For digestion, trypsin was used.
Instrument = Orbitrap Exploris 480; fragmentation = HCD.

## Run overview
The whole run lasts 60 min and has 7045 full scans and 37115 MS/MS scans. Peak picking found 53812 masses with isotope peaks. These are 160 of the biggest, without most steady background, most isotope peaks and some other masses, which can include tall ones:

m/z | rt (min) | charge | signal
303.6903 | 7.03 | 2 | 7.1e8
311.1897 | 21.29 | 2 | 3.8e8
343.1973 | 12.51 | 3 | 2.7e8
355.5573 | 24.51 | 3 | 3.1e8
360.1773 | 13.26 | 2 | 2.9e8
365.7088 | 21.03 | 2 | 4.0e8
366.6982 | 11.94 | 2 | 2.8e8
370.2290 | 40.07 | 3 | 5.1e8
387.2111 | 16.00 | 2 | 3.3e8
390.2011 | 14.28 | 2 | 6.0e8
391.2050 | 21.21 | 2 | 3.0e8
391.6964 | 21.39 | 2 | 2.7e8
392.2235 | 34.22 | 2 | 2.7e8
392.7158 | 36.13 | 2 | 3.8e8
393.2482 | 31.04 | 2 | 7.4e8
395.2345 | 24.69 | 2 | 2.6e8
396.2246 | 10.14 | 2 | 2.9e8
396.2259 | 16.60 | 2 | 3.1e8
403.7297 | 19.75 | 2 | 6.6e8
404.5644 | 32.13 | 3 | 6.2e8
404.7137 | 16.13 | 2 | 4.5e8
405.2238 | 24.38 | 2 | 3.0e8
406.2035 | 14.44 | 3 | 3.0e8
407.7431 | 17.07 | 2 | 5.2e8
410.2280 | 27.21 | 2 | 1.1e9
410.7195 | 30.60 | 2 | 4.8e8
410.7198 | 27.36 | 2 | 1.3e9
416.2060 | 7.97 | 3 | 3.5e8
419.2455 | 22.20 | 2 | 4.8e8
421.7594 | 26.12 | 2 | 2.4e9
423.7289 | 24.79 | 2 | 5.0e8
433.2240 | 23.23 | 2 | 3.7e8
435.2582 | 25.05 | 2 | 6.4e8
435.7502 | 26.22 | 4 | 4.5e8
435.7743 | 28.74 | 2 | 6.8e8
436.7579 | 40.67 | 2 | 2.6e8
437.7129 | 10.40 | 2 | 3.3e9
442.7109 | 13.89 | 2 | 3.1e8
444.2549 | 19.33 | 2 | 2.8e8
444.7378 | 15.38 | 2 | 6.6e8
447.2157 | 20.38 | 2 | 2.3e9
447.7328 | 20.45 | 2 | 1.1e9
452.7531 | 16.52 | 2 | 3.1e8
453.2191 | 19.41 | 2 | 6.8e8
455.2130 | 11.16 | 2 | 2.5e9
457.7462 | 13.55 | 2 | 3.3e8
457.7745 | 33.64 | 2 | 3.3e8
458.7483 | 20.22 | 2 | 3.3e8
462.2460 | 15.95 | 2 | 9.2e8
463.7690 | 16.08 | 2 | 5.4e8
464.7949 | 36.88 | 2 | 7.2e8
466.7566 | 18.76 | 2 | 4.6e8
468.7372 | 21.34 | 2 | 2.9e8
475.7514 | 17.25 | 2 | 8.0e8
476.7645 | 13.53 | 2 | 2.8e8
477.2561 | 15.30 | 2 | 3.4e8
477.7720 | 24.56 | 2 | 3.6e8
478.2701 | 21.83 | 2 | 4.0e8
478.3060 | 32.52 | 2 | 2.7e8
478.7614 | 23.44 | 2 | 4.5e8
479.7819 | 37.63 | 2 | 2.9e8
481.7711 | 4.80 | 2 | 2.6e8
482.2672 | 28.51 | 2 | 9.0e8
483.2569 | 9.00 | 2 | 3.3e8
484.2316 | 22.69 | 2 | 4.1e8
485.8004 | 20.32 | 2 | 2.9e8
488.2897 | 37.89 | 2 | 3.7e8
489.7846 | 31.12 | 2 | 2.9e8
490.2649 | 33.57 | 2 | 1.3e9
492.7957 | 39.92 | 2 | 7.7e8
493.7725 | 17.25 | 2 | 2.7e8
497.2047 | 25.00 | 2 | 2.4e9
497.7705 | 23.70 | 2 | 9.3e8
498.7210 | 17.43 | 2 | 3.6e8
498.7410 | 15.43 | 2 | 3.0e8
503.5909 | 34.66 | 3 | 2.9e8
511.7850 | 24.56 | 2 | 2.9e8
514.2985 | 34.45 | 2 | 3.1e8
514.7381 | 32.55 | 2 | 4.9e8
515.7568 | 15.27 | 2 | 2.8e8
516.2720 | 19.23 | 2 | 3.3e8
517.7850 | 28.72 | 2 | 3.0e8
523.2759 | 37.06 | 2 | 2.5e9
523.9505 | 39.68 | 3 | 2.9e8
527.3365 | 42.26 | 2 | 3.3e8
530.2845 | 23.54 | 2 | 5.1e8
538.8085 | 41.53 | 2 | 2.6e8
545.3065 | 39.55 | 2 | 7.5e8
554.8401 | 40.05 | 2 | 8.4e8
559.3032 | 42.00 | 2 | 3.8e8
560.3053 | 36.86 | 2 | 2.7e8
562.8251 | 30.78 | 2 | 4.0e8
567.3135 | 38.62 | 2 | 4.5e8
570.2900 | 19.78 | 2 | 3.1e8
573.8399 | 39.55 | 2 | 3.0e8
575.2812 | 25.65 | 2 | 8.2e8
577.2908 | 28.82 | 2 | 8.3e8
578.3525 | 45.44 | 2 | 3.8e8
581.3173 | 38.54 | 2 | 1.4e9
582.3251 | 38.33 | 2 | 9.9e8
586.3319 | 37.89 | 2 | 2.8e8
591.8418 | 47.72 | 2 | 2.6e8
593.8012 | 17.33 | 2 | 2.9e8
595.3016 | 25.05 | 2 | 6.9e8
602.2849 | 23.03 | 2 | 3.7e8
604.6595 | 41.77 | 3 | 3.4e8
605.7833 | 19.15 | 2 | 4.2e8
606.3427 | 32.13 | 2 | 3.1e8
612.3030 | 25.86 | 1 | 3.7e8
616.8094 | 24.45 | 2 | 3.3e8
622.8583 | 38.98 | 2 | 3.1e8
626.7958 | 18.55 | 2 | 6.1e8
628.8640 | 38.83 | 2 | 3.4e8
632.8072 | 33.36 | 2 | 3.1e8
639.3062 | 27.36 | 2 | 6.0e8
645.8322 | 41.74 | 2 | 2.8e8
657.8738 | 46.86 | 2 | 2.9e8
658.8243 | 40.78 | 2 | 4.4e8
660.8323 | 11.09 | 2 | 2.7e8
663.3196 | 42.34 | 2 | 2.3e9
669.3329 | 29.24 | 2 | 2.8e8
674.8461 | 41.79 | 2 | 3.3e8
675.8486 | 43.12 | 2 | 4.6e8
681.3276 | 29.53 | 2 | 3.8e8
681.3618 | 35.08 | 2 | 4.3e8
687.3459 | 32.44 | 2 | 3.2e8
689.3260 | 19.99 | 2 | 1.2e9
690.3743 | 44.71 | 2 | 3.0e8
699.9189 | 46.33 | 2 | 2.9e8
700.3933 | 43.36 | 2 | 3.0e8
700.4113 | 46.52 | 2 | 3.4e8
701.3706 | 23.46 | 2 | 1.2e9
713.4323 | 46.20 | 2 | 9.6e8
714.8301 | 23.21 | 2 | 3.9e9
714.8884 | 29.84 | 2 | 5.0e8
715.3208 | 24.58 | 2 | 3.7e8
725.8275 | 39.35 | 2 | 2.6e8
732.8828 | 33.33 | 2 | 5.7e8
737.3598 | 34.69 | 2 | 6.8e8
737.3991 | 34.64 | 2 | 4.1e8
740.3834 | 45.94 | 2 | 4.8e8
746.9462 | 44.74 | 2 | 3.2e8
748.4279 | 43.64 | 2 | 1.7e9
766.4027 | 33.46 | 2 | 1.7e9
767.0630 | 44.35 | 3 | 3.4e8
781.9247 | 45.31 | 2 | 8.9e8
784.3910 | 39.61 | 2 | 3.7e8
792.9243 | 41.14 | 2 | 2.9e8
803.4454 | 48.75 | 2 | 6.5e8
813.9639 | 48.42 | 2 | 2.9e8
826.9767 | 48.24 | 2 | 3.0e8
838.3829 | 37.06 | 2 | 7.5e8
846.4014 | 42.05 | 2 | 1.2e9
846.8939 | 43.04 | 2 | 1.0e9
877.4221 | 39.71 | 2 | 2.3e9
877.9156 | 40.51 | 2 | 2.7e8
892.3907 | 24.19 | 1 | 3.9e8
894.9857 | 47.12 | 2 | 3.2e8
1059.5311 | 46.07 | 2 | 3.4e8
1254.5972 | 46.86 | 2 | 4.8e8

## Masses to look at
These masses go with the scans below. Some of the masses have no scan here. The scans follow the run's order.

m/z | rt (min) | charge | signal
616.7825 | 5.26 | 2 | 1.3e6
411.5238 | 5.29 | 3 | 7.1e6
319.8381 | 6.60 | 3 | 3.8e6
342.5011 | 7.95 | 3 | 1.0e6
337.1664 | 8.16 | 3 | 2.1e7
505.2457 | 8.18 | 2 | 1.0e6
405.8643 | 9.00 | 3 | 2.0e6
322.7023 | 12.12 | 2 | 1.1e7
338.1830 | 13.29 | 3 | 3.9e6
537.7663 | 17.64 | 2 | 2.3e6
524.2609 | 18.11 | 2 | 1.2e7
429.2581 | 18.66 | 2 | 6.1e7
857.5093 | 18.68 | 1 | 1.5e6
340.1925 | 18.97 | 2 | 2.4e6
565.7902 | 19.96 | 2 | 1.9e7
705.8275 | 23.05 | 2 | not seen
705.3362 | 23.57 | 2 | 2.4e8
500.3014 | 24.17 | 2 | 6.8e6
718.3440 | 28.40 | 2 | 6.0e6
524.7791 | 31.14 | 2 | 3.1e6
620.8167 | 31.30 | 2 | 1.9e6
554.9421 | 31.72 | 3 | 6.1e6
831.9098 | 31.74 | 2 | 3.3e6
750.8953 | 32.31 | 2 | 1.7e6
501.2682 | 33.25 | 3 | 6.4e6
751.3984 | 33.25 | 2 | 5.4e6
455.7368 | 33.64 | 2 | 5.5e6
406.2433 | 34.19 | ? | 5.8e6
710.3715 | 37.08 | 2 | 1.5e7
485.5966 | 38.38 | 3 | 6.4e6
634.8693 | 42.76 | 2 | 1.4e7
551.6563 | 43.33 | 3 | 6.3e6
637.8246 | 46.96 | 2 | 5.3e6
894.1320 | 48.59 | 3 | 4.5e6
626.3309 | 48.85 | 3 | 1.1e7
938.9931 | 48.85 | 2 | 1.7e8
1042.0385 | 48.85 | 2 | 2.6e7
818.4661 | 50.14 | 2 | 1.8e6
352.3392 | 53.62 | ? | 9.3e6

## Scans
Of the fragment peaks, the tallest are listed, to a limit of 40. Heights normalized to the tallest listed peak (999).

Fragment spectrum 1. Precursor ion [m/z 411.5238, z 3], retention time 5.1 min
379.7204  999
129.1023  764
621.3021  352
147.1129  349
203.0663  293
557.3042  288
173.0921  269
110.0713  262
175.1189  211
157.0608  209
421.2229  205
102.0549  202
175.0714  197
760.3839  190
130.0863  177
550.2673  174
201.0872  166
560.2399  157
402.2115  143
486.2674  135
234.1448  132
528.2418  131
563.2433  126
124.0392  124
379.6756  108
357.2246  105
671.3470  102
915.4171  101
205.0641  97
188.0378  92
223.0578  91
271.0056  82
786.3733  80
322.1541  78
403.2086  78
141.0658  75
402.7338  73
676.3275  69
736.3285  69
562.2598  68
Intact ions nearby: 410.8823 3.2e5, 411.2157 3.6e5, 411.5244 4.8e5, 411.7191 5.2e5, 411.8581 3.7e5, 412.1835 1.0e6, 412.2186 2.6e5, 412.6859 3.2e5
Peaks accounted for:
  147.1129 y1
  671.3470 y6
  786.3733 y7
  915.4171 y8
  560.2399 y10^2
  129.1023 y1-H2O
  130.0863 y1-NH3
  528.2418 y10-CH4SO^2
  102.0549 Imm-E
  110.0713 Imm-H
Candidates, best first:
  IGM(ox)EN(deam)GTTHQK	98%

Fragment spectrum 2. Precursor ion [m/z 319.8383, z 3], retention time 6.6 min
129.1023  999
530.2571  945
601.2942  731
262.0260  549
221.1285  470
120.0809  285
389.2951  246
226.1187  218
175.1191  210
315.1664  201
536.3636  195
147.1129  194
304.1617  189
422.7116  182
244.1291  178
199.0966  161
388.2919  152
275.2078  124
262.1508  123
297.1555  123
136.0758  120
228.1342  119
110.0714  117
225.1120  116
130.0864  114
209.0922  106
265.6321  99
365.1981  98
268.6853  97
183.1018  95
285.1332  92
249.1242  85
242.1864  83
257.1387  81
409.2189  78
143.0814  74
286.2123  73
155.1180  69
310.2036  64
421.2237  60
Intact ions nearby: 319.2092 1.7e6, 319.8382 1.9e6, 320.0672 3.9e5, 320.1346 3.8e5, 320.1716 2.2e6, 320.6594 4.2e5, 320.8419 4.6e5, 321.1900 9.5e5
Peaks accounted for:
  175.1191 y1
  304.1617 y2
  530.2571 y4
  265.6321 y4^2
  601.2942 y5
  365.1981 y6^2
  422.7116 y7^2
  315.1664 int(DKA)
Candidates, best first:
  IDKAPEER	99%

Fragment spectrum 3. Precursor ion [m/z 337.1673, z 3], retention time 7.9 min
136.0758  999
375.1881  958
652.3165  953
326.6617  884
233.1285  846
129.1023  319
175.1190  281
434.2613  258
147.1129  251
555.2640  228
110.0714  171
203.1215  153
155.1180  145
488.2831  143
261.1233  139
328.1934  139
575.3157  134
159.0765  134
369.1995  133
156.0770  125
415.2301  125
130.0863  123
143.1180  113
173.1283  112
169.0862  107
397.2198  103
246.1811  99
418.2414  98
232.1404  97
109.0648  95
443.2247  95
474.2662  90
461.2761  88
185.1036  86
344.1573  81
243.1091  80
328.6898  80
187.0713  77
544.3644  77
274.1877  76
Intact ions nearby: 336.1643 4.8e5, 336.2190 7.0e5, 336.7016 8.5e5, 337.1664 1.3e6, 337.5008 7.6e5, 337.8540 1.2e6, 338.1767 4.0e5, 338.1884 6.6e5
Peaks accounted for:
  175.1190 y1
  232.1404 y2
  369.1995 y3
  185.1036 y3^2
  555.2640 y5
  652.3165 y6
  326.6617 y6^2
  375.1881 y7^2
  261.1233 b2
  233.1285 a2
  159.0765 int(GE-CO)
  187.0713 int(GE)
  110.0714 Imm-H
  136.0758 Imm-Y
Candidates, best first:
  PYPPGEHGR	99%

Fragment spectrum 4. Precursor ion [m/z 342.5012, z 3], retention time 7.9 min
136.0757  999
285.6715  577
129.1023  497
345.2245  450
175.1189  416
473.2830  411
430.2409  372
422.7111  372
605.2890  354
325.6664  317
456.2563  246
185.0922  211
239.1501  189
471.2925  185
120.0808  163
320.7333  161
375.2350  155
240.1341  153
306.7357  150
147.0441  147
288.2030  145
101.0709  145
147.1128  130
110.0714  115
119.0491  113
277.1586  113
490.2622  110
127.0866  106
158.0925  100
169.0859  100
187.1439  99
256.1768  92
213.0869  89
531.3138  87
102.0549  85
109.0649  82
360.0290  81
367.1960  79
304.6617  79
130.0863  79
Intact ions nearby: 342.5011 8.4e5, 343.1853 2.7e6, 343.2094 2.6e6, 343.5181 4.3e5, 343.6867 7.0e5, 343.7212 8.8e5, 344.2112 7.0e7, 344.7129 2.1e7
Peaks accounted for:
  175.1189 y1
  288.2030 y2
  375.2350 y3
  490.2622 y4
  605.2890 y5
  367.1960 y6^2
  158.0925 y1-NH3
  422.7111 y7-H2O^2
  102.0549 Imm-E
  136.0757 Imm-Y
Candidates, best first:
  YEKDDSIR	99%

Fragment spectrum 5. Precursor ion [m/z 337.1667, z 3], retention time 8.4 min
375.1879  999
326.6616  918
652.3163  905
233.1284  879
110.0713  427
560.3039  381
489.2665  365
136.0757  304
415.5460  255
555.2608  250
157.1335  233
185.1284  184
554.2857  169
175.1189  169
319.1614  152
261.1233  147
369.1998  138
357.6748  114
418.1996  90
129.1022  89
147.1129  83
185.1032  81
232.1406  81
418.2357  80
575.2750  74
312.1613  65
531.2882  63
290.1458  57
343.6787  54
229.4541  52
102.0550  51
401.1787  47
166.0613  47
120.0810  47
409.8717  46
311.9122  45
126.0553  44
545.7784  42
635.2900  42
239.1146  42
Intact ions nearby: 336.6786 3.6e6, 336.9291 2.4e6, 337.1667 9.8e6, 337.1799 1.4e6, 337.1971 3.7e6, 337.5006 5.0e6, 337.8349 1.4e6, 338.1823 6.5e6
Same precursor as scan 3. The peaks in common include scan 3's y1, y2, y3, y3^2, y5, y6, y6^2 and y7^2.
Peaks accounted for:
  175.1189 y1
  232.1406 y2
  369.1998 y3
  185.1032 y3^2
  555.2608 y5
  652.3163 y6
  326.6616 y6^2
  375.1879 y7^2
  261.1233 b2
  635.2900 y6-NH3
  233.1284 a2
  102.0550 Imm-E
  110.0713 Imm-H
  136.0757 Imm-Y
Candidates, best first:
  PYPPGEHGR	99%

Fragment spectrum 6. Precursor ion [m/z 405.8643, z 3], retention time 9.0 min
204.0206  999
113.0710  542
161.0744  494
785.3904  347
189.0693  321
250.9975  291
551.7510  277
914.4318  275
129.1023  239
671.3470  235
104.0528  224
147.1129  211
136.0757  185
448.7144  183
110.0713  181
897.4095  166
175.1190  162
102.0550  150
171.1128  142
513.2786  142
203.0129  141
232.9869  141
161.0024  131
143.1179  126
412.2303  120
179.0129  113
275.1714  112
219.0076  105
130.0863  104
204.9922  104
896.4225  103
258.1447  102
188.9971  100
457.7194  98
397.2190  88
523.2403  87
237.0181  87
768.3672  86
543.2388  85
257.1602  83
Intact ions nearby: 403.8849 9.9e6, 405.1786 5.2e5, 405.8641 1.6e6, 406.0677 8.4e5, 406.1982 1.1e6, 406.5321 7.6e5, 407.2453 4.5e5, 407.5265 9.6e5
Against scan 1, this peptide measures about 16.98 Da lighter. Recurring here: that scan's y1 and y6. Shifted by that mass, divided by the ion's charge: that scan's y10^2 to 551.7510.
Peaks accounted for:
  147.1129 y1
  275.1714 y2
  412.2303 y3
  513.2786 y4
  671.3470 y6
  785.3904 y7
  914.4318 y8
  457.7194 y8^2
  523.2403 y9^2
  551.7510 y10^2
  171.1128 b2
  129.1023 y1-H2O
  130.0863 y1-NH3
  257.1602 y2-H2O
  258.1447 y2-NH3
  768.3672 y7-NH3
  896.4225 y8-H2O
  897.4095 y8-NH3
  448.7144 y8-H2O^2
  543.2388 y10-NH3^2
  143.1179 a2
  161.0744 int(GM-CO)
  189.0693 int(GM)
  102.0550 Imm-E
  104.0528 Imm-M
  110.0713 Imm-H
Candidates, best first:
  IGMENGTTHQK	99%

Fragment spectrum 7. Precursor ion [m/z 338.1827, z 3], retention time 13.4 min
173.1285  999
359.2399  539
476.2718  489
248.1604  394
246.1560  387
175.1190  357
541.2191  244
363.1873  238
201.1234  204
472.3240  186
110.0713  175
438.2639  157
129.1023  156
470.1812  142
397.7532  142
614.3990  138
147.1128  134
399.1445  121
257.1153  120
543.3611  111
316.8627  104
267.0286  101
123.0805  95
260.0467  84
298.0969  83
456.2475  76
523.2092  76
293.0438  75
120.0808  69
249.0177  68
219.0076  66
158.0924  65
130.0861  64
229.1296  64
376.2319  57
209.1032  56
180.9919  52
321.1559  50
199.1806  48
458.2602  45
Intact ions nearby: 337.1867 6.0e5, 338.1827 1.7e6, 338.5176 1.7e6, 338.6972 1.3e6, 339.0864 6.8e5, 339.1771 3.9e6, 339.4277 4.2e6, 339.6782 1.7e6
Peaks accounted for:
  175.1190 y1
  246.1560 y2
  359.2399 y3
  472.3240 y4
  543.3611 y5
  614.3990 y6
  376.2319 y7^2
  456.2475 y8^2
  399.1445 b3
  470.1812 b4
  541.2191 b5
  158.0924 y1-NH3
  229.1296 y2-NH3
  523.2092 b5-H2O
  209.1032 int(HA)
  298.0969 int(C(cam)H)
  110.0713 Imm-H
Candidates, best first:
  TC(cam)HAAIIAR	99%

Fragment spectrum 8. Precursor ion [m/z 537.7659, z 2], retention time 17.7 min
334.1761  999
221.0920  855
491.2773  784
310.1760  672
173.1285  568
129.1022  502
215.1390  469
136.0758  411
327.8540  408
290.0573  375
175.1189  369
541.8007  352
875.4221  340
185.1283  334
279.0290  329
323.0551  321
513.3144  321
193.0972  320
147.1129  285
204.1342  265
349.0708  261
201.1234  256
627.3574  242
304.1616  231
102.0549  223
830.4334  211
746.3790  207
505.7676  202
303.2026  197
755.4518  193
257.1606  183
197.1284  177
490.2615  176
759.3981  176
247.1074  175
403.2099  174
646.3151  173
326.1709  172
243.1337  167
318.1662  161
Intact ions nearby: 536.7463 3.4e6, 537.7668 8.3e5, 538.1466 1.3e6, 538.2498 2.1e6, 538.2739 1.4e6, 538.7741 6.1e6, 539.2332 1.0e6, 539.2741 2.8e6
Peaks accounted for:
  175.1189 y1
  304.1616 y2
  646.3151 y5
  759.3981 y6
  830.4334 y7
  505.7676 prec-CH4SO^2
  102.0549 Imm-E
Candidates, best first:
  M(ox)PALVQDER	90%

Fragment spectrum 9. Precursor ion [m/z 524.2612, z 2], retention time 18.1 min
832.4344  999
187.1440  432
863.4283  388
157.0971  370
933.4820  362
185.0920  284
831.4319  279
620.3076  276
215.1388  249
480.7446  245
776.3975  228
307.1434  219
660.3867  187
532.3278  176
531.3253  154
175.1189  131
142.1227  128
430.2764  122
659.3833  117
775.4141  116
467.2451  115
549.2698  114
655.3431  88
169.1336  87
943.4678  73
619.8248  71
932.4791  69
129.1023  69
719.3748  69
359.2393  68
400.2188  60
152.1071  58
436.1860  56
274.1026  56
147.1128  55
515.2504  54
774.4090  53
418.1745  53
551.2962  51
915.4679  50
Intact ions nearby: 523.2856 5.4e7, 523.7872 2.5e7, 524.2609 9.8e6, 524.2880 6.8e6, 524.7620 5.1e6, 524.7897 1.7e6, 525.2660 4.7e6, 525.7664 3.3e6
Peaks accounted for:
  147.1128 y1
  307.1434 y2
  436.1860 y3
  549.2698 y4
  620.3076 y5
  719.3748 y6
  776.3975 y7
  863.4283 y8
  480.7446 y9^2
  185.0920 b2
  129.1023 y1-H2O
  418.1745 y3-H2O
  157.0971 a2
  515.2504 prec-H2O^2
Candidates, best first:
  SPSGVALEC(cam)K	99%

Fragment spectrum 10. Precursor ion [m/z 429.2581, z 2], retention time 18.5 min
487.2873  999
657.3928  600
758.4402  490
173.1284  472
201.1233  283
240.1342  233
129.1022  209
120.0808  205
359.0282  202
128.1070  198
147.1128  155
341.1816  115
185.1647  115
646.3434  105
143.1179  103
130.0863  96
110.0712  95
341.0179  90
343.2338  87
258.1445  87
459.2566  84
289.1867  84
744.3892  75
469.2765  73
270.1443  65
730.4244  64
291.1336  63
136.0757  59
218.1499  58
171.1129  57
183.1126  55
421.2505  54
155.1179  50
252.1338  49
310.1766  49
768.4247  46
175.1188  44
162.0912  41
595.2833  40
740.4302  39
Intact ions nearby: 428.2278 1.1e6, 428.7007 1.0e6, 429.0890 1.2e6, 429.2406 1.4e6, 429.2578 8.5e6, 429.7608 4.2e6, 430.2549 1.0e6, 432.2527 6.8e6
Peaks accounted for:
  147.1128 y1
  218.1499 y2
  289.1867 y3
  487.2873 y5
  657.3928 y7
  758.4402 y8
  201.1233 b2
  258.1445 b3
  129.1022 y1-H2O
  130.0863 y1-NH3
  469.2765 y5-H2O
  740.4302 y8-H2O
  183.1126 b2-H2O
  240.1342 b3-H2O
  173.1284 a2
  143.1179 int(GI-CO)
  171.1129 int(GI)
  252.1338 int(PTA-H2O)
  270.1443 int(PTA)
  341.1816 int(PTAA)
Candidates, best first:
  VTGIPTAAK	99%

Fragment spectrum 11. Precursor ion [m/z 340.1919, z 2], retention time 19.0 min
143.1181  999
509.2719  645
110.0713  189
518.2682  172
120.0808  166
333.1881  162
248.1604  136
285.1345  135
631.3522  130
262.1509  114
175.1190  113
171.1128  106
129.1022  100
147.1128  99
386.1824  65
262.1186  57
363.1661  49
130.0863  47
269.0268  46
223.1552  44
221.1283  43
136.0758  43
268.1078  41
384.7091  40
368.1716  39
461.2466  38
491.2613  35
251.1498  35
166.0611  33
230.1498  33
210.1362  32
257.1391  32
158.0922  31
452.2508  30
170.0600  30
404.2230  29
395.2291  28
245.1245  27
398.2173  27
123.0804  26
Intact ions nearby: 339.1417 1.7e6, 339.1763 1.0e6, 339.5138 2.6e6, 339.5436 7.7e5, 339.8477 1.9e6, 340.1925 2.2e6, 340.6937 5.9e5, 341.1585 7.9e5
Peaks accounted for:
  147.1128 y1
  248.1604 y2
  395.2291 y3
  452.2508 y4
  509.2719 y5
  171.1128 b2
  129.1022 y1-H2O
  130.0863 y1-NH3
  230.1498 y2-H2O
  491.2613 y5-H2O
  143.1181 a2
  262.1186 int(GGF)
  363.1661 int(GGFT)
  120.0808 Imm-F
Candidates, best first:
  GIGGFTK	98%
Probably mixed in: TFHIGGAASR, 3+, precursor 339.51. Ions: y1 175.1190, y2 262.1509, y3 333.1881, b3 386.1824, y4 404.2230, y5 461.2466, y6 518.2682, y7 631.3522

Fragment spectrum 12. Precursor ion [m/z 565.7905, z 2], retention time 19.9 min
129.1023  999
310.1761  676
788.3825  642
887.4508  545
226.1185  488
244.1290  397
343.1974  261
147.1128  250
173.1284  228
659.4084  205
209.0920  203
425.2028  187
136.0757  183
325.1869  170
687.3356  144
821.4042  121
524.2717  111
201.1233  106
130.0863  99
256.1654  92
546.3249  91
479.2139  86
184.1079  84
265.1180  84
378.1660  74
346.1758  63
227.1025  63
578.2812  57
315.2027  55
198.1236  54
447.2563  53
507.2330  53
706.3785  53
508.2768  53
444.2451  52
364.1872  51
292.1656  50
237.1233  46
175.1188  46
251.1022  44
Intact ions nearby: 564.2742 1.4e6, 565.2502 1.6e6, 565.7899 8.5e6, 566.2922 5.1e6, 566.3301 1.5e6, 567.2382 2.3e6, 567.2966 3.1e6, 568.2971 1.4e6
Peaks accounted for:
  147.1128 y1
  310.1761 y2
  425.2028 y3
  524.2717 y4
  687.3356 y5
  788.3825 y6
  887.4508 y7
  508.2768 y8^2
  244.1290 b2
  343.1974 b3
  444.2451 b4
  706.3785 b6
  821.4042 b7
  129.1023 y1-H2O
  130.0863 y1-NH3
  292.1656 y2-H2O
  226.1185 b2-H2O
  227.1025 b2-NH3
  325.1869 b3-H2O
  315.2027 a3
  173.1284 int(VT-CO)
  201.1233 int(VT)
  237.1233 int(TY-CO)
  265.1180 int(TY)
  346.1758 int(VTY-H2O)
  364.1872 int(VTY)
  378.1660 int(YVD)
  479.2139 int(TYVD)
  136.0757 Imm-Y
Candidates, best first:
  DKVTYVDYK	99%

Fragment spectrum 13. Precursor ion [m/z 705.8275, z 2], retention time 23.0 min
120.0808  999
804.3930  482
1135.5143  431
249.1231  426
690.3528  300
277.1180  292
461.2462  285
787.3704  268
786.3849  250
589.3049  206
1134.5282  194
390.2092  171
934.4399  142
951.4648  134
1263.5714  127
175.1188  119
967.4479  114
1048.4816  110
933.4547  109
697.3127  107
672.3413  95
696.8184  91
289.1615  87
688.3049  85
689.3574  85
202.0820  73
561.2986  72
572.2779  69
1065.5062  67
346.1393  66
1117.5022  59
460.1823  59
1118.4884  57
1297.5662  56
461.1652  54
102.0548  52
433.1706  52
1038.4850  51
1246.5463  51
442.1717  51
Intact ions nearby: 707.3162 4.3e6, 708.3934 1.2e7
Peaks accounted for:
  175.1188 y1
  561.2986 y5
  689.3574 y6
  967.4479 y8
  1038.4850 y9
  1297.5662 y12
  696.8184 prec-H2O^2
  697.3127 prec-NH3^2
  102.0548 Imm-E
Candidates, best first:
  IGSDAYN(deam)QGLSER	85%
  IGSDAYNQ(deam)GLSER	15%

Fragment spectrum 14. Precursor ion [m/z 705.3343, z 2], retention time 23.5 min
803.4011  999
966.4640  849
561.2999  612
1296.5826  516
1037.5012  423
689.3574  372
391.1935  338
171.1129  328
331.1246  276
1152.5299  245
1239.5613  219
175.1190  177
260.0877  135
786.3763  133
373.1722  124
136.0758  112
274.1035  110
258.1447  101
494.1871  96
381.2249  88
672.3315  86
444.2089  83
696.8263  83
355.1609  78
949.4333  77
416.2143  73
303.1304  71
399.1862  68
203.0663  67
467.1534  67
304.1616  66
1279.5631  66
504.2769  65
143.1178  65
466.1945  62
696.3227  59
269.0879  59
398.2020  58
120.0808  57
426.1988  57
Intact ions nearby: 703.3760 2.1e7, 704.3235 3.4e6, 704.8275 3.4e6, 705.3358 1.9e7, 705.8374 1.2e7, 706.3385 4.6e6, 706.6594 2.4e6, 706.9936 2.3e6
Relative to scan 13, this peptide measures about 0.99 Da lighter. Recurring here: that scan's y1, y5 and y6. Shifted by that mass: scan 13's y8 to 966.4640, y9 to 1037.5012, y12 to 1296.5826.
Peaks accounted for:
  175.1190 y1
  304.1616 y2
  391.1935 y3
  504.2769 y4
  561.2999 y5
  689.3574 y6
  803.4011 y7
  966.4640 y8
  1037.5012 y9
  1152.5299 y10
  1239.5613 y11
  1296.5826 y12
  171.1129 b2
  258.1447 b3
  373.1722 b4
  444.2089 b5
  672.3315 y6-NH3
  786.3763 y7-NH3
  949.4333 y8-NH3
  1279.5631 y12-NH3
  355.1609 b4-H2O
  426.1988 b5-H2O
  143.1178 a2
  416.2143 a5
  696.8263 prec-NH3^2
  203.0663 int(SD)
  260.0877 int(GSD)
  274.1035 int(SDA)
  331.1246 int(GSDA)
  136.0758 Imm-Y
Candidates, best first:
  IGSDAYNQGLSER	99%

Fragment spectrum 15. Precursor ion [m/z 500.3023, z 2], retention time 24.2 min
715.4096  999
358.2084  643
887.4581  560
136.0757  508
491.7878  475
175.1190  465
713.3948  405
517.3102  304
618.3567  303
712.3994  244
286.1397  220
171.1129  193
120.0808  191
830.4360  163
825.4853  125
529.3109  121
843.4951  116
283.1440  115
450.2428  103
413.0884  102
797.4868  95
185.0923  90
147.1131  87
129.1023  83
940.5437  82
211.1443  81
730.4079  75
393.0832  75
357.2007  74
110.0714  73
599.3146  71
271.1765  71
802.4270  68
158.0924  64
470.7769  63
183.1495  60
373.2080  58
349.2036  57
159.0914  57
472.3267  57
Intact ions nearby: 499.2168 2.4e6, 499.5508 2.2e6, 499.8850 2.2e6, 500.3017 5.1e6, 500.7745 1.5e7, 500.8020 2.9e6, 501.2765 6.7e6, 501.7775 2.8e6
Peaks accounted for:
  175.1190 y1
  472.3267 y4
  730.4079 y6
  843.4951 y7
  599.3146 b5
  712.3994 b6
  825.4853 b7
  158.0924 y1-NH3
  271.1765 y2-NH3
  797.4868 a7
  491.7878 prec-NH3^2
Candidates, best first:
  RLEEALIR	98%

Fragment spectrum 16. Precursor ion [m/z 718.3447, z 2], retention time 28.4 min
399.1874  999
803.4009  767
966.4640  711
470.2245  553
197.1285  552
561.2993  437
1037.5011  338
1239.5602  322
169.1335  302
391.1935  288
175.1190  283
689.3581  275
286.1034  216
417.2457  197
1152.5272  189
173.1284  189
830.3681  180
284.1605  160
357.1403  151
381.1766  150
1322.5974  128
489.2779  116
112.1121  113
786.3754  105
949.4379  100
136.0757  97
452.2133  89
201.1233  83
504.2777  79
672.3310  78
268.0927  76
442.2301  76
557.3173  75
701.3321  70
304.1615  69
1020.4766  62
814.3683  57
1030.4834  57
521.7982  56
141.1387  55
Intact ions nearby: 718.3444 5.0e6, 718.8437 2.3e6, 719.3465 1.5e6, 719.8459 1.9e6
Relative to scan 14, the neutral mass is about 26.02 Da heavier. Recurring here: scan 14's y4, y5, y6, y7, y8, y9, y10 and y11. Shifted by that mass: that scan's b2 to 197.1285, b3 to 284.1605, b4 to 399.1874, b5 to 470.2245.
Peaks accounted for:
  175.1190 y1
  304.1615 y2
  391.1935 y3
  504.2777 y4
  561.2993 y5
  689.3581 y6
  803.4009 y7
  966.4640 y8
  1037.5011 y9
  1152.5272 y10
  1239.5602 y11
  197.1285 b2
  284.1605 b3
  399.1874 b4
  470.2245 b5
  672.3310 y6-NH3
  786.3754 y7-NH3
  949.4379 y8-NH3
  1020.4766 y9-NH3
  381.1766 b4-H2O
  452.2133 b5-H2O
  112.1121 a1
  169.1335 a2
  442.2301 a5
  173.1284 int(LS-CO)
  201.1233 int(LS)
  136.0757 Imm-Y
Candidates, best first:
  (+26)-IGSDAYNQGLSER	85%

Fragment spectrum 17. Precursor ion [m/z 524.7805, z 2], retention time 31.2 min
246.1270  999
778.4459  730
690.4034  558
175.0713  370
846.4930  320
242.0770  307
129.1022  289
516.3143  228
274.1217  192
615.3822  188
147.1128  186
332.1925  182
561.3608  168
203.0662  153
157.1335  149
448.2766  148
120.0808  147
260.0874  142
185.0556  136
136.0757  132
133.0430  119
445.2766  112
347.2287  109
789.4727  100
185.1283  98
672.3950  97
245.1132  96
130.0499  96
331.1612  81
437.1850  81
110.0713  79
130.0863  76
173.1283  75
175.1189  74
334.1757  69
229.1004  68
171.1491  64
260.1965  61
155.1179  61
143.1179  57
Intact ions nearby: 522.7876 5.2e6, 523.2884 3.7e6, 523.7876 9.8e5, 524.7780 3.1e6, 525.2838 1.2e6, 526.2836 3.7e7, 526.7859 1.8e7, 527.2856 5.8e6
Peaks accounted for:
  147.1128 y1
  260.1965 y2
  347.2287 y3
  448.2766 y4
  561.3608 y5
  690.4034 y6
  789.4727 y7
  846.4930 y8
  203.0662 b2
  260.0874 b3
  129.1022 y1-H2O
  130.0863 y1-NH3
  672.3950 y6-H2O
  185.0556 b2-H2O
  242.0770 b3-H2O
  175.0713 a2
Candidates, best first:
  DSGVELTSLK	99%

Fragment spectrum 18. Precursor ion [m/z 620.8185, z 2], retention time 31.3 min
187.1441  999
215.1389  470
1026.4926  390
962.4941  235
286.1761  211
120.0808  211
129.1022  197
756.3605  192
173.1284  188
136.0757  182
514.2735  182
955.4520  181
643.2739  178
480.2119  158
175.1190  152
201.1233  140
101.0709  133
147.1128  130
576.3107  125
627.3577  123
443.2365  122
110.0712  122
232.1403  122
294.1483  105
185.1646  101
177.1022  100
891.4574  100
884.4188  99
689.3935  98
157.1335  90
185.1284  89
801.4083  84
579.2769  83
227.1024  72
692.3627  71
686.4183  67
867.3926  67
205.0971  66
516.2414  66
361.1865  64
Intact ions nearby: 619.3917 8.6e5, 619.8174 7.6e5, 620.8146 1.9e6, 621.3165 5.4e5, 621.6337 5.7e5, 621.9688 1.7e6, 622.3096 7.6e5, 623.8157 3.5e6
Peaks accounted for:
  147.1128 y1
  294.1483 y2
  480.2119 y4
  643.2739 y5
  756.3605 y6
  884.4188 y7
  955.4520 y8
  1026.4926 y9
  215.1389 b2
  286.1761 b3
  129.1022 y1-H2O
  579.2769 y5-CH4SO
  692.3627 y6-CH4SO
  867.3926 y7-NH3
  891.4574 y8-CH4SO
  962.4941 y9-CH4SO
  801.4083 b8-NH3
  187.1441 a2
  157.1335 int(LA-CO)
  185.1284 int(LA)
  101.0709 Imm-Q
  136.0757 Imm-Y
Candidates, best first:
  TLAAQLYGEM(ox)K	99%

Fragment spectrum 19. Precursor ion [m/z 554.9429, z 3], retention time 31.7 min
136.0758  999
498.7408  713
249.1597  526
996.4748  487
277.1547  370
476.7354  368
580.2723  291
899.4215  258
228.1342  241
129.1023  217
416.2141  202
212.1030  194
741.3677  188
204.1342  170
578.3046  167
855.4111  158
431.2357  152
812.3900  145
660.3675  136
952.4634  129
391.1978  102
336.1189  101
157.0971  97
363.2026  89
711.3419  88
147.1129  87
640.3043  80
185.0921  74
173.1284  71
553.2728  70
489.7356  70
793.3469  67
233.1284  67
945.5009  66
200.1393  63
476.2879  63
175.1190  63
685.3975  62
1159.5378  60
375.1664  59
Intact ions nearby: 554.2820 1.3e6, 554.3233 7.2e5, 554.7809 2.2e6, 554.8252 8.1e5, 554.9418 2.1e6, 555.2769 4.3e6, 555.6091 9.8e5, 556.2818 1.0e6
Peaks accounted for:
  147.1129 y1
  204.1342 y2
  416.2141 y4
  553.2728 y5
  640.3043 y6
  711.3419 y7
  812.3900 y8
  899.4215 y9
  996.4748 y10
  498.7408 y10^2
  1159.5378 y11
  580.2723 y11^2
  228.1342 b3
  391.1978 b4
  129.1023 y1-H2O
  489.7356 y10-H2O^2
  200.1393 a3
  363.2026 a4
  157.0971 int(PS-CO)
  185.0921 int(PS)
  249.1597 int(IY-CO)
  277.1547 int(IY)
  136.0758 Imm-Y
Candidates, best first:
  GGIYLYPSTASHPDGK	99%

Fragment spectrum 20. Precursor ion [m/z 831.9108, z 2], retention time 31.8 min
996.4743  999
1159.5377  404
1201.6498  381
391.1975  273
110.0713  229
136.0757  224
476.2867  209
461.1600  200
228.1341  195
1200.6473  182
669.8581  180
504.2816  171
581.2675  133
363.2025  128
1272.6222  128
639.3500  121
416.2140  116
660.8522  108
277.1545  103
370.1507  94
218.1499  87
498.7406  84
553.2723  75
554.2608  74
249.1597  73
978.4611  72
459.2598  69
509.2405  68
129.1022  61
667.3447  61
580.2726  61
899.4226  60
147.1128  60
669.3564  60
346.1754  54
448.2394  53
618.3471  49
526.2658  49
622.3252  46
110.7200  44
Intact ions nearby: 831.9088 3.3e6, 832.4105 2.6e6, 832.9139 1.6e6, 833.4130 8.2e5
Same neutral mass as scan 19, in a different charge state and at about the same time. Recurring here: that scan's y1, y4, y5, y9, y10, y10^2, y11 and y11^2.
Peaks accounted for:
  147.1128 y1
  416.2140 y4
  553.2723 y5
  899.4226 y9
  996.4743 y10
  498.7406 y10^2
  1159.5377 y11
  580.2726 y11^2
  1272.6222 y12
  228.1341 b3
  391.1975 b4
  504.2816 b5
  667.3447 b6
  129.1022 y1-H2O
  978.4611 y10-H2O
  363.2025 a4
  476.2867 a5
  639.3500 a6
  249.1597 int(IY-CO)
  277.1545 int(IY)
  581.2675 int(PSTASH)
  110.0713 Imm-H
  136.0757 Imm-Y
Candidates, best first:
  GGIYLYPSTASHPDGK	99%

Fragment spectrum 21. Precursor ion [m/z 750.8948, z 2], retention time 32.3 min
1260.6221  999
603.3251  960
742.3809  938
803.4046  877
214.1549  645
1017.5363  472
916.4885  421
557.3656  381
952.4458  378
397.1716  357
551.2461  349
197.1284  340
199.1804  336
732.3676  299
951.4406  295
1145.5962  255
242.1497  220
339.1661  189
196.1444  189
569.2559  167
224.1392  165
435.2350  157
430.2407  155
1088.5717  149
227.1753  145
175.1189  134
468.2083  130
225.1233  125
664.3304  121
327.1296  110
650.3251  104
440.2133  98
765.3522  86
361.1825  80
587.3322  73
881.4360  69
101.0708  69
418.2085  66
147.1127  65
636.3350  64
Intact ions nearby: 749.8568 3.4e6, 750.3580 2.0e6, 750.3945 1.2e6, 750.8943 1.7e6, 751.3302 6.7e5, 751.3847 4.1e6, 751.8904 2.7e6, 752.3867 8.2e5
Peaks accounted for:
  175.1189 y1
  435.2350 y3
  603.3251 y5
  732.3676 y6
  803.4046 y7
  916.4885 y8
  1017.5363 y9
  1088.5717 y10
  1145.5962 y11
  242.1497 b2
  418.2085 y3-NH3
  224.1392 b2-H2O
  225.1233 b2-NH3
  339.1661 b3-NH3
  881.4360 b9-NH3
  101.0708 a1
  214.1549 a2
  742.3809 prec-NH3^2
Candidates, best first:
  QLNGATIAEPAPYR	99%

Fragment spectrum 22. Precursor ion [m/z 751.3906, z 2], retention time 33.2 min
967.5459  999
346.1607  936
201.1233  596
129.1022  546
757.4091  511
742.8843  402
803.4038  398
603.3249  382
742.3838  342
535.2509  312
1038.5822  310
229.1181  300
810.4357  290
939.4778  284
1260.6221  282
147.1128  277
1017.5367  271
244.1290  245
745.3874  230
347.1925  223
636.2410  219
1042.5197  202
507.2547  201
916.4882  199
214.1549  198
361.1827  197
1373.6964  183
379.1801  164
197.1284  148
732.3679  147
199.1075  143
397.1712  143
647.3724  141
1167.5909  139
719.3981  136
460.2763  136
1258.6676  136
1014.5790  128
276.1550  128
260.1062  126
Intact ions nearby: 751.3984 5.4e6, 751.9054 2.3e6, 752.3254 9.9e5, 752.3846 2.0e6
Compared with scan 21, this peptide measures about 0.99 Da heavier. Recurring here: scan 21's y5, y6, y7, y8 and y9.
Peaks accounted for:
  603.3249 y5
  732.3679 y6
  803.4038 y7
  916.4882 y8
  1017.5367 y9
  1260.6221 y12
  1373.6964 y13
  397.1712 b4-NH3
  214.1549 a2
  742.3838 prec-H2O^2
  742.8843 prec-H2O^2+i
Candidates, best first:
  QLN(deam)GATIAEPAPYR	90%

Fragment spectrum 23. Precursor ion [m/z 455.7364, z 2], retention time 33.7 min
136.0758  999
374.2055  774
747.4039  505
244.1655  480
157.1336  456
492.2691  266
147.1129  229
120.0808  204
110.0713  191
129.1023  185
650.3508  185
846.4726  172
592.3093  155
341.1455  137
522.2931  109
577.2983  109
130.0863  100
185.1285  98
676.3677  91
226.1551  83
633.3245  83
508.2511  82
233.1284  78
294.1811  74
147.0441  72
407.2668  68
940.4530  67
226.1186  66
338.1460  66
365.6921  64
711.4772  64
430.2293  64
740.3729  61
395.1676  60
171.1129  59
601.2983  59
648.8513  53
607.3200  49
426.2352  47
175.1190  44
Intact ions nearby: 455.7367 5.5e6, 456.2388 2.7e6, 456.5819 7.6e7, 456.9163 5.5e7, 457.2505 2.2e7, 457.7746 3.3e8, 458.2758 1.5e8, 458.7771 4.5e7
Peaks accounted for:
  147.1129 y1
  294.1811 y2
  407.2668 y3
  522.2931 y4
  650.3508 y5
  747.4039 y6
  374.2055 y6^2
  129.1023 y1-H2O
  130.0863 y1-NH3
  633.3245 y5-NH3
  365.6921 y6-NH3^2
  233.1284 a2
  226.1186 int(PQ)
  341.1455 int(PQD)
  601.2983 int(PQDLF)
  120.0808 Imm-F
  136.0758 Imm-Y
Candidates, best first:
  YPQDLFK	99%
Probably mixed in: ALAEHGIVFGEPK, 3+, precursor 456.58. Ions: b2 185.1285, y2 244.1655, y4 430.2293, y5 577.2983, y6 676.3677, y8 846.4726

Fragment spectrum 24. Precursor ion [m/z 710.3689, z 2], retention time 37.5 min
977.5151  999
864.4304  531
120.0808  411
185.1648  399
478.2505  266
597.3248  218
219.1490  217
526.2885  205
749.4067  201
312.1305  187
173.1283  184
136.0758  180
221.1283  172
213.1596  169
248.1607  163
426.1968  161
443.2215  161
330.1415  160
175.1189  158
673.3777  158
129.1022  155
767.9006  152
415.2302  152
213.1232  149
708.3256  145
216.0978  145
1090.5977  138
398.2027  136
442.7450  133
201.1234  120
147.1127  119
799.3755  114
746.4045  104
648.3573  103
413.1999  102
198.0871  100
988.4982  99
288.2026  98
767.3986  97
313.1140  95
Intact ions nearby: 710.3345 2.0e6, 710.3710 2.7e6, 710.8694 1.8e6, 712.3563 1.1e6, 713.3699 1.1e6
Peaks accounted for:
  147.1127 y1
  248.1607 y2
  478.2505 y4
  648.3573 y6
  749.4067 y7
  864.4304 y8
  977.5151 y9
  1090.5977 y10
  216.0978 b3
  330.1415 b4
  443.2215 b5
  129.1022 y1-H2O
  198.0871 b3-H2O
  312.1305 b4-H2O
  313.1140 b4-NH3
  426.1968 b5-NH3
  415.2302 a5
  173.1283 int(VT-CO)
  201.1234 int(VT)
Candidates, best first:
  GGTNILDTAVTETK	99%

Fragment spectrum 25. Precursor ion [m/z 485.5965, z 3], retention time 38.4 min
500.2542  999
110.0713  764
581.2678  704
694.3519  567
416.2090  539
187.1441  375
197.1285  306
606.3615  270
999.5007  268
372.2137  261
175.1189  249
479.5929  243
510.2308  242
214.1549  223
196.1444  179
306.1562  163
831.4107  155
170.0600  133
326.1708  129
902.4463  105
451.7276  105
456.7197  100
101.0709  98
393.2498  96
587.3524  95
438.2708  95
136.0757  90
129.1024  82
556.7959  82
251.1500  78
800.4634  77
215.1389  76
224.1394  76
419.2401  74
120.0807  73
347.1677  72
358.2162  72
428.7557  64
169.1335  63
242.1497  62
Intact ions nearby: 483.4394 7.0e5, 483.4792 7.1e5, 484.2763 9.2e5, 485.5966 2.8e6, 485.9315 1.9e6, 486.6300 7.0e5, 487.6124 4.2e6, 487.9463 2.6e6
Peaks accounted for:
  175.1189 y1
  347.1677 y3
  510.2308 y4
  581.2678 y5
  694.3519 y6
  831.4107 y7
  416.2090 y7^2
  902.4463 y8
  451.7276 y8^2
  999.5007 y9
  500.2542 y9^2
  556.7959 y10^2
  242.1497 b2
  224.1394 b2-H2O
  326.1708 b3-NH3
  438.2708 b4-H2O
  606.3615 b6-H2O
  372.2137 b7-H2O^2
  428.7557 b8-H2O^2
  101.0709 a1
  214.1549 a2
  479.5929 prec-H2O^3
  187.1441 int(LT-CO)
  197.1285 int(LT-H2O)
  215.1389 int(LT)
  251.1500 int(HL)
  306.1562 int(PAH)
  419.2401 int(IPAH)
  110.0713 Imm-H
  136.0757 Imm-Y
Candidates, best first:
  QLTIPAHLAYGDR	99%

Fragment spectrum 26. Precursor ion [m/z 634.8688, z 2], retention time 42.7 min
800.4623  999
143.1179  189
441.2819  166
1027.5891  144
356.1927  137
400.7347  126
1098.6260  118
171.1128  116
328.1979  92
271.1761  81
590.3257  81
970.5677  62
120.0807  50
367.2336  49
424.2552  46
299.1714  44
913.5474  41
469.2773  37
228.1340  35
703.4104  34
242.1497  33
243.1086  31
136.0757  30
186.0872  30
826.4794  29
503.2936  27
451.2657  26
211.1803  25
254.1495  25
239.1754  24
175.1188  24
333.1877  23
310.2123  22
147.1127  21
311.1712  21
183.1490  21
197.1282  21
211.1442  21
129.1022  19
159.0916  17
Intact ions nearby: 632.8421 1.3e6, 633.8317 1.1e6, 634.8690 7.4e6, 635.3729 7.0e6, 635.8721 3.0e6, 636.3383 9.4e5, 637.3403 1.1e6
Peaks accounted for:
  175.1188 y1
  333.1877 y3
  503.2936 y5
  590.3257 y6
  703.4104 y7
  800.4623 y8
  400.7347 y8^2
  913.5474 y9
  970.5677 y10
  1027.5891 y11
  1098.6260 y12
  171.1128 b2
  242.1497 b3
  299.1714 b4
  356.1927 b5
  469.2773 b6
  451.2657 b6-H2O
  143.1179 a2
  271.1761 a4
  328.1979 a5
  441.2819 a6
  183.1490 int(LP-CO)
  186.0872 int(AGG)
  211.1442 int(LP)
  228.1340 int(GGL)
Candidates, best first:
  GIAGGLPLSAVTGR	99%

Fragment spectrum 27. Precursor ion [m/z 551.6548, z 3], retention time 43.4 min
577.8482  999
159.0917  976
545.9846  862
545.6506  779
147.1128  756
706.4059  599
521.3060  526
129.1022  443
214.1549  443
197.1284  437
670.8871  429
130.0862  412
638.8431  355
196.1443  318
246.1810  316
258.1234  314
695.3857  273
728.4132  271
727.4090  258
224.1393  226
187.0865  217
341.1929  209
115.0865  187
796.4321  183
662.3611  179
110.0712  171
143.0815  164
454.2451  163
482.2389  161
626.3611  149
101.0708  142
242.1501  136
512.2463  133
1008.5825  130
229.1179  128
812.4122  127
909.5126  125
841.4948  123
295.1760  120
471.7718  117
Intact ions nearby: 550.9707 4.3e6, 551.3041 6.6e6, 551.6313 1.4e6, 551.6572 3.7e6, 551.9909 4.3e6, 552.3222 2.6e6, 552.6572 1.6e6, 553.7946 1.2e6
Peaks accounted for:
  147.1128 y1
  246.1810 y2
  471.7718 y8^2
  521.3060 y9^2
  577.8482 y10^2
  670.8871 y11^2
  706.4059 y12^2
  242.1501 b2
  129.1022 y1-H2O
  130.0862 y1-NH3
  224.1393 b2-H2O
  295.1760 b3-H2O
  482.2389 b4-NH3
  638.8431 b11-H2O^2
  695.3857 b12-H2O^2
  101.0708 a1
  214.1549 a2
  545.6506 prec-H2O^3
  258.1234 int(AW)
  159.0917 Imm-W
  545.9846 prec-H2O^3+i
Candidates, best first:
  QLAWLVDRPNTLVK	99%

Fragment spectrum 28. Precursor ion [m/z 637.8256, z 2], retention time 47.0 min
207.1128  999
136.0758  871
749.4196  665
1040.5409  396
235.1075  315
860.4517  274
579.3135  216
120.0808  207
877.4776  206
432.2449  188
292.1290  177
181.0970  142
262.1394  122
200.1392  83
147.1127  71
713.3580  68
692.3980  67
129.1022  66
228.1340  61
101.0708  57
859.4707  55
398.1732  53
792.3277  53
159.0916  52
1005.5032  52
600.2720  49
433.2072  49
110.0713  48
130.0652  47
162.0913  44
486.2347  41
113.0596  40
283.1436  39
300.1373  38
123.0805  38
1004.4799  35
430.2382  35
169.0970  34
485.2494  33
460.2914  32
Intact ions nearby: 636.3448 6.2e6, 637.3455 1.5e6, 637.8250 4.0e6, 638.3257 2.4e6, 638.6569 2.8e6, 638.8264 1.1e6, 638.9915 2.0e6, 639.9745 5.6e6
Peaks accounted for:
  147.1127 y1
  262.1394 y2
  432.2449 y4
  579.3135 y5
  692.3980 y6
  749.4196 y7
  877.4776 y8
  1040.5409 y9
  235.1075 b2
  398.1732 b3
  129.1022 y1-H2O
  859.4707 y8-H2O
  860.4517 y8-NH3
  430.2382 y8-H2O^2
  207.1128 a2
  292.1290 int(YQ)
  433.2072 int(FGLD)
  101.0708 Imm-Q
  120.0808 Imm-F
  136.0758 Imm-Y
Candidates, best first:
  SFYQGLFGLDK	99%

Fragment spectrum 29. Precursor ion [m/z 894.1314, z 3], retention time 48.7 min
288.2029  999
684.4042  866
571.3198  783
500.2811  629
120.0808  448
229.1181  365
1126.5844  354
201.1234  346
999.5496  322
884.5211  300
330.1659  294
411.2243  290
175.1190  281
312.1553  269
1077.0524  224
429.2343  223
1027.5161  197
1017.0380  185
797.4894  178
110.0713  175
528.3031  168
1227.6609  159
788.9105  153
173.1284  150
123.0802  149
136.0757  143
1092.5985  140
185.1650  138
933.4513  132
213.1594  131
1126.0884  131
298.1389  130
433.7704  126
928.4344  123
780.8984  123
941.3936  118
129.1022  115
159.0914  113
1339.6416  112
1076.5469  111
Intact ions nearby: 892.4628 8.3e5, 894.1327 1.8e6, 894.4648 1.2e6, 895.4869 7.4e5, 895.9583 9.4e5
Peaks accounted for:
  175.1190 y1
  288.2029 y2
  500.2811 y4
  571.3198 y5
  684.4042 y6
  797.4894 y7
  884.5211 y8
  999.5496 y9
  1227.6609 y11
  1076.5469 y20^2
  1126.0884 y21^2
  229.1181 b2
  330.1659 b3
  429.2343 b4
  528.3031 b5
  1339.6416 b13
  312.1553 b3-H2O
  411.2243 b4-H2O
  201.1234 a2
  110.0713 Imm-H
  1077.0524 y20^2+i
  1126.5844 y21^2+i
Candidates, best first:
  LDTVVVSSQHASDIDLDSLLAPDIR with an M+1 precursor	90%

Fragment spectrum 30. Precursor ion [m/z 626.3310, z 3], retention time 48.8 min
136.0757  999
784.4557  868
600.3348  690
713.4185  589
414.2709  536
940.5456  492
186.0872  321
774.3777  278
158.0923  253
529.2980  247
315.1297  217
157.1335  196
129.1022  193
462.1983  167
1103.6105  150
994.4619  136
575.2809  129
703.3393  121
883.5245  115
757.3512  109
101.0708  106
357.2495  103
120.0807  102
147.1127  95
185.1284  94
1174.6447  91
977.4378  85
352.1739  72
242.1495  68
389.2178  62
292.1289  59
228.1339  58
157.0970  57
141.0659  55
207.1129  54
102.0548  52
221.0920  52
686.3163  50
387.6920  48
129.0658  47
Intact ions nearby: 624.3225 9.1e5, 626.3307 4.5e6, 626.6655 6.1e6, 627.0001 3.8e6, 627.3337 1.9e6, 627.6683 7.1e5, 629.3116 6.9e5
Peaks accounted for:
  147.1127 y1
  357.2495 y3
  414.2709 y4
  529.2980 y5
  600.3348 y6
  713.4185 y7
  784.4557 y8
  883.5245 y9
  940.5456 y10
  1103.6105 y11
  1174.6447 y12
  186.0872 b2
  315.1297 b3
  462.1983 b4
  575.2809 b5
  703.3393 b6
  774.3777 b7
  994.4619 b9
  129.1022 y1-H2O
  686.3163 b6-NH3
  757.3512 b7-NH3
  977.4378 b9-NH3
  158.0923 a2
  157.0970 int(GV)
  157.1335 int(AI-CO)
  185.1284 int(AI)
  221.0920 int(YG)
  228.1339 int(GVA)
  242.1495 int(LQ)
  292.1289 int(AYG)
  389.2178 int(FLQ)
  101.0708 Imm-Q
  102.0548 Imm-E
  120.0807 Imm-F
  136.0757 Imm-Y
Candidates, best first:
  NAEFLQAYGVAIADGPLK	99%

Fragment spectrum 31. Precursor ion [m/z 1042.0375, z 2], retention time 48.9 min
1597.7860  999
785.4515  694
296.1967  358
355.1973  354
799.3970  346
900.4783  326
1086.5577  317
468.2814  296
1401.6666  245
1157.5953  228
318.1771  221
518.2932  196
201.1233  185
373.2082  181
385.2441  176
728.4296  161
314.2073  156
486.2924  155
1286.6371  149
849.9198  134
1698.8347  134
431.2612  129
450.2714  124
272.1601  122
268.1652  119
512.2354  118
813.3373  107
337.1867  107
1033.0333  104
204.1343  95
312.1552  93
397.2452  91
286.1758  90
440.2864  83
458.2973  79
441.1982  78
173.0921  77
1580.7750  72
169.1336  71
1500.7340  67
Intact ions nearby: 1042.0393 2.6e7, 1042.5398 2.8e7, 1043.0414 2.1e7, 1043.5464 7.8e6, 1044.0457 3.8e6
Peaks accounted for:
  204.1343 y2
  318.1771 y3
  431.2612 y4
  518.2932 y5
  728.4296 y7
  785.4515 y8
  900.4783 y9
  1086.5577 y10
  1157.5953 y11
  1286.6371 y12
  1401.6666 y13
  1500.7340 y14
  1597.7860 y15
  799.3970 y15^2
  1698.8347 y16
  849.9198 y16^2
  201.1233 b2
  314.2073 b3
  385.2441 b4
  486.2924 b5
  296.1967 b3-H2O
  468.2814 b5-H2O
  458.2973 a5
  1033.0333 prec-H2O^2
  173.0921 int(AT)
  268.1652 int(GPL)
  272.1601 int(SLA)
  286.1758 int(LAT)
  312.1552 int(PVD)
  355.1973 int(GPLS)
  373.2082 int(SLAT)
  441.1982 int(PVDE)
  512.2354 int(PVDEA)
Candidates, best first:
  LSLATPVDEAWDGPLSLNGK	99%

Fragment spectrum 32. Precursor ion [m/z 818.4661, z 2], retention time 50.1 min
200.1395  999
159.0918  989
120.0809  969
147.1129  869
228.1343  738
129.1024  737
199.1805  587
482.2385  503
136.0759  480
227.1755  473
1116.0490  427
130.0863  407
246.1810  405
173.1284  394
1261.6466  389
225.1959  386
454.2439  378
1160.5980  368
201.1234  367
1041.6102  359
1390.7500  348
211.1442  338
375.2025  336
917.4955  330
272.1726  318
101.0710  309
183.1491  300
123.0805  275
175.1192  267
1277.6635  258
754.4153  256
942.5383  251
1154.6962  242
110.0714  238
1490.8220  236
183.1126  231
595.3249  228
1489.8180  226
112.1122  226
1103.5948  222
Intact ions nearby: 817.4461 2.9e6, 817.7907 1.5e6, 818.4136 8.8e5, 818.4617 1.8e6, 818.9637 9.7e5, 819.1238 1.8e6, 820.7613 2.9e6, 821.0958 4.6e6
Peaks accounted for:
  147.1129 y1
  246.1810 y2
  942.5383 y8
  1041.6102 y9
  1154.6962 y10
  482.2385 b4
  595.3249 b5
  1277.6635 b11
  1390.7500 b12
  1489.8180 b13
  129.1024 y1-H2O
  130.0863 y1-NH3
  454.2439 a4
  101.0710 Imm-Q
  159.0918 Imm-W
  1490.8220 b13+i
Candidates, best first:
  (pyro)-QLAWLVDRPNTLVK	90%

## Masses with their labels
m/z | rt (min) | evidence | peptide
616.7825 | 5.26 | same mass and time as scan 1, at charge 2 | IGM(ox)EN(deam)GTTHQK
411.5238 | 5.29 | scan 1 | IGM(ox)EN(deam)GTTHQK
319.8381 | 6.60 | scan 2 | IDKAPEER
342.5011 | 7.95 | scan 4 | YEKDDSIR
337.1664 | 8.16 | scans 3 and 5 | PYPPGEHGR
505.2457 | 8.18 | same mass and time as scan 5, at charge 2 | PYPPGEHGR
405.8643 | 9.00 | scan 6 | IGMENGTTHQK
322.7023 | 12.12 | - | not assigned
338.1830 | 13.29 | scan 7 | TC(cam)HAAIIAR
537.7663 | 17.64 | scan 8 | M(ox)PALVQDER
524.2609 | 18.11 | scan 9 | SPSGVALEC(cam)K
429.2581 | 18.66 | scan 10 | VTGIPTAAK
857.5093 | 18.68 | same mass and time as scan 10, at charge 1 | VTGIPTAAK
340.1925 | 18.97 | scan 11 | GIGGFTK
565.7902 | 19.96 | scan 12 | DKVTYVDYK
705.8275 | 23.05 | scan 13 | IGSDAYN(deam)QGLSER (site uncertain)
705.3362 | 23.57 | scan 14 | IGSDAYNQGLSER
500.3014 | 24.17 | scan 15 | RLEEALIR
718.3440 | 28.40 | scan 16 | (+26)-IGSDAYNQGLSER
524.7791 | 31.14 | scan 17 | DSGVELTSLK
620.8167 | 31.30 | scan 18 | TLAAQLYGEM(ox)K
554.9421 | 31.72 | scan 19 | GGIYLYPSTASHPDGK
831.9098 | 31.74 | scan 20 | GGIYLYPSTASHPDGK
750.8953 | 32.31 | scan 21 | QLNGATIAEPAPYR
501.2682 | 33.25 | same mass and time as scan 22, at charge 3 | QLN(deam)GATIAEPAPYR
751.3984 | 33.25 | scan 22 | QLN(deam)GATIAEPAPYR
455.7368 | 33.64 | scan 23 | YPQDLFK
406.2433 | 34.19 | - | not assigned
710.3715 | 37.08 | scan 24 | GGTNILDTAVTETK
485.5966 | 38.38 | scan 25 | QLTIPAHLAYGDR
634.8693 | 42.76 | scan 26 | GIAGGLPLSAVTGR
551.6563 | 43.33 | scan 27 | QLAWLVDRPNTLVK
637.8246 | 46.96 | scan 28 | SFYQGLFGLDK
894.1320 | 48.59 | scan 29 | LDTVVVSSQHASDIDLDSLLAPDIR with an M+1 precursor
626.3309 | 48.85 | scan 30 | NAEFLQAYGVAIADGPLK
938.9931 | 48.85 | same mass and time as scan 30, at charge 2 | NAEFLQAYGVAIADGPLK
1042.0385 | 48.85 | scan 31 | LSLATPVDEAWDGPLSLNGK
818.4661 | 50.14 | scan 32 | (pyro)-QLAWLVDRPNTLVK
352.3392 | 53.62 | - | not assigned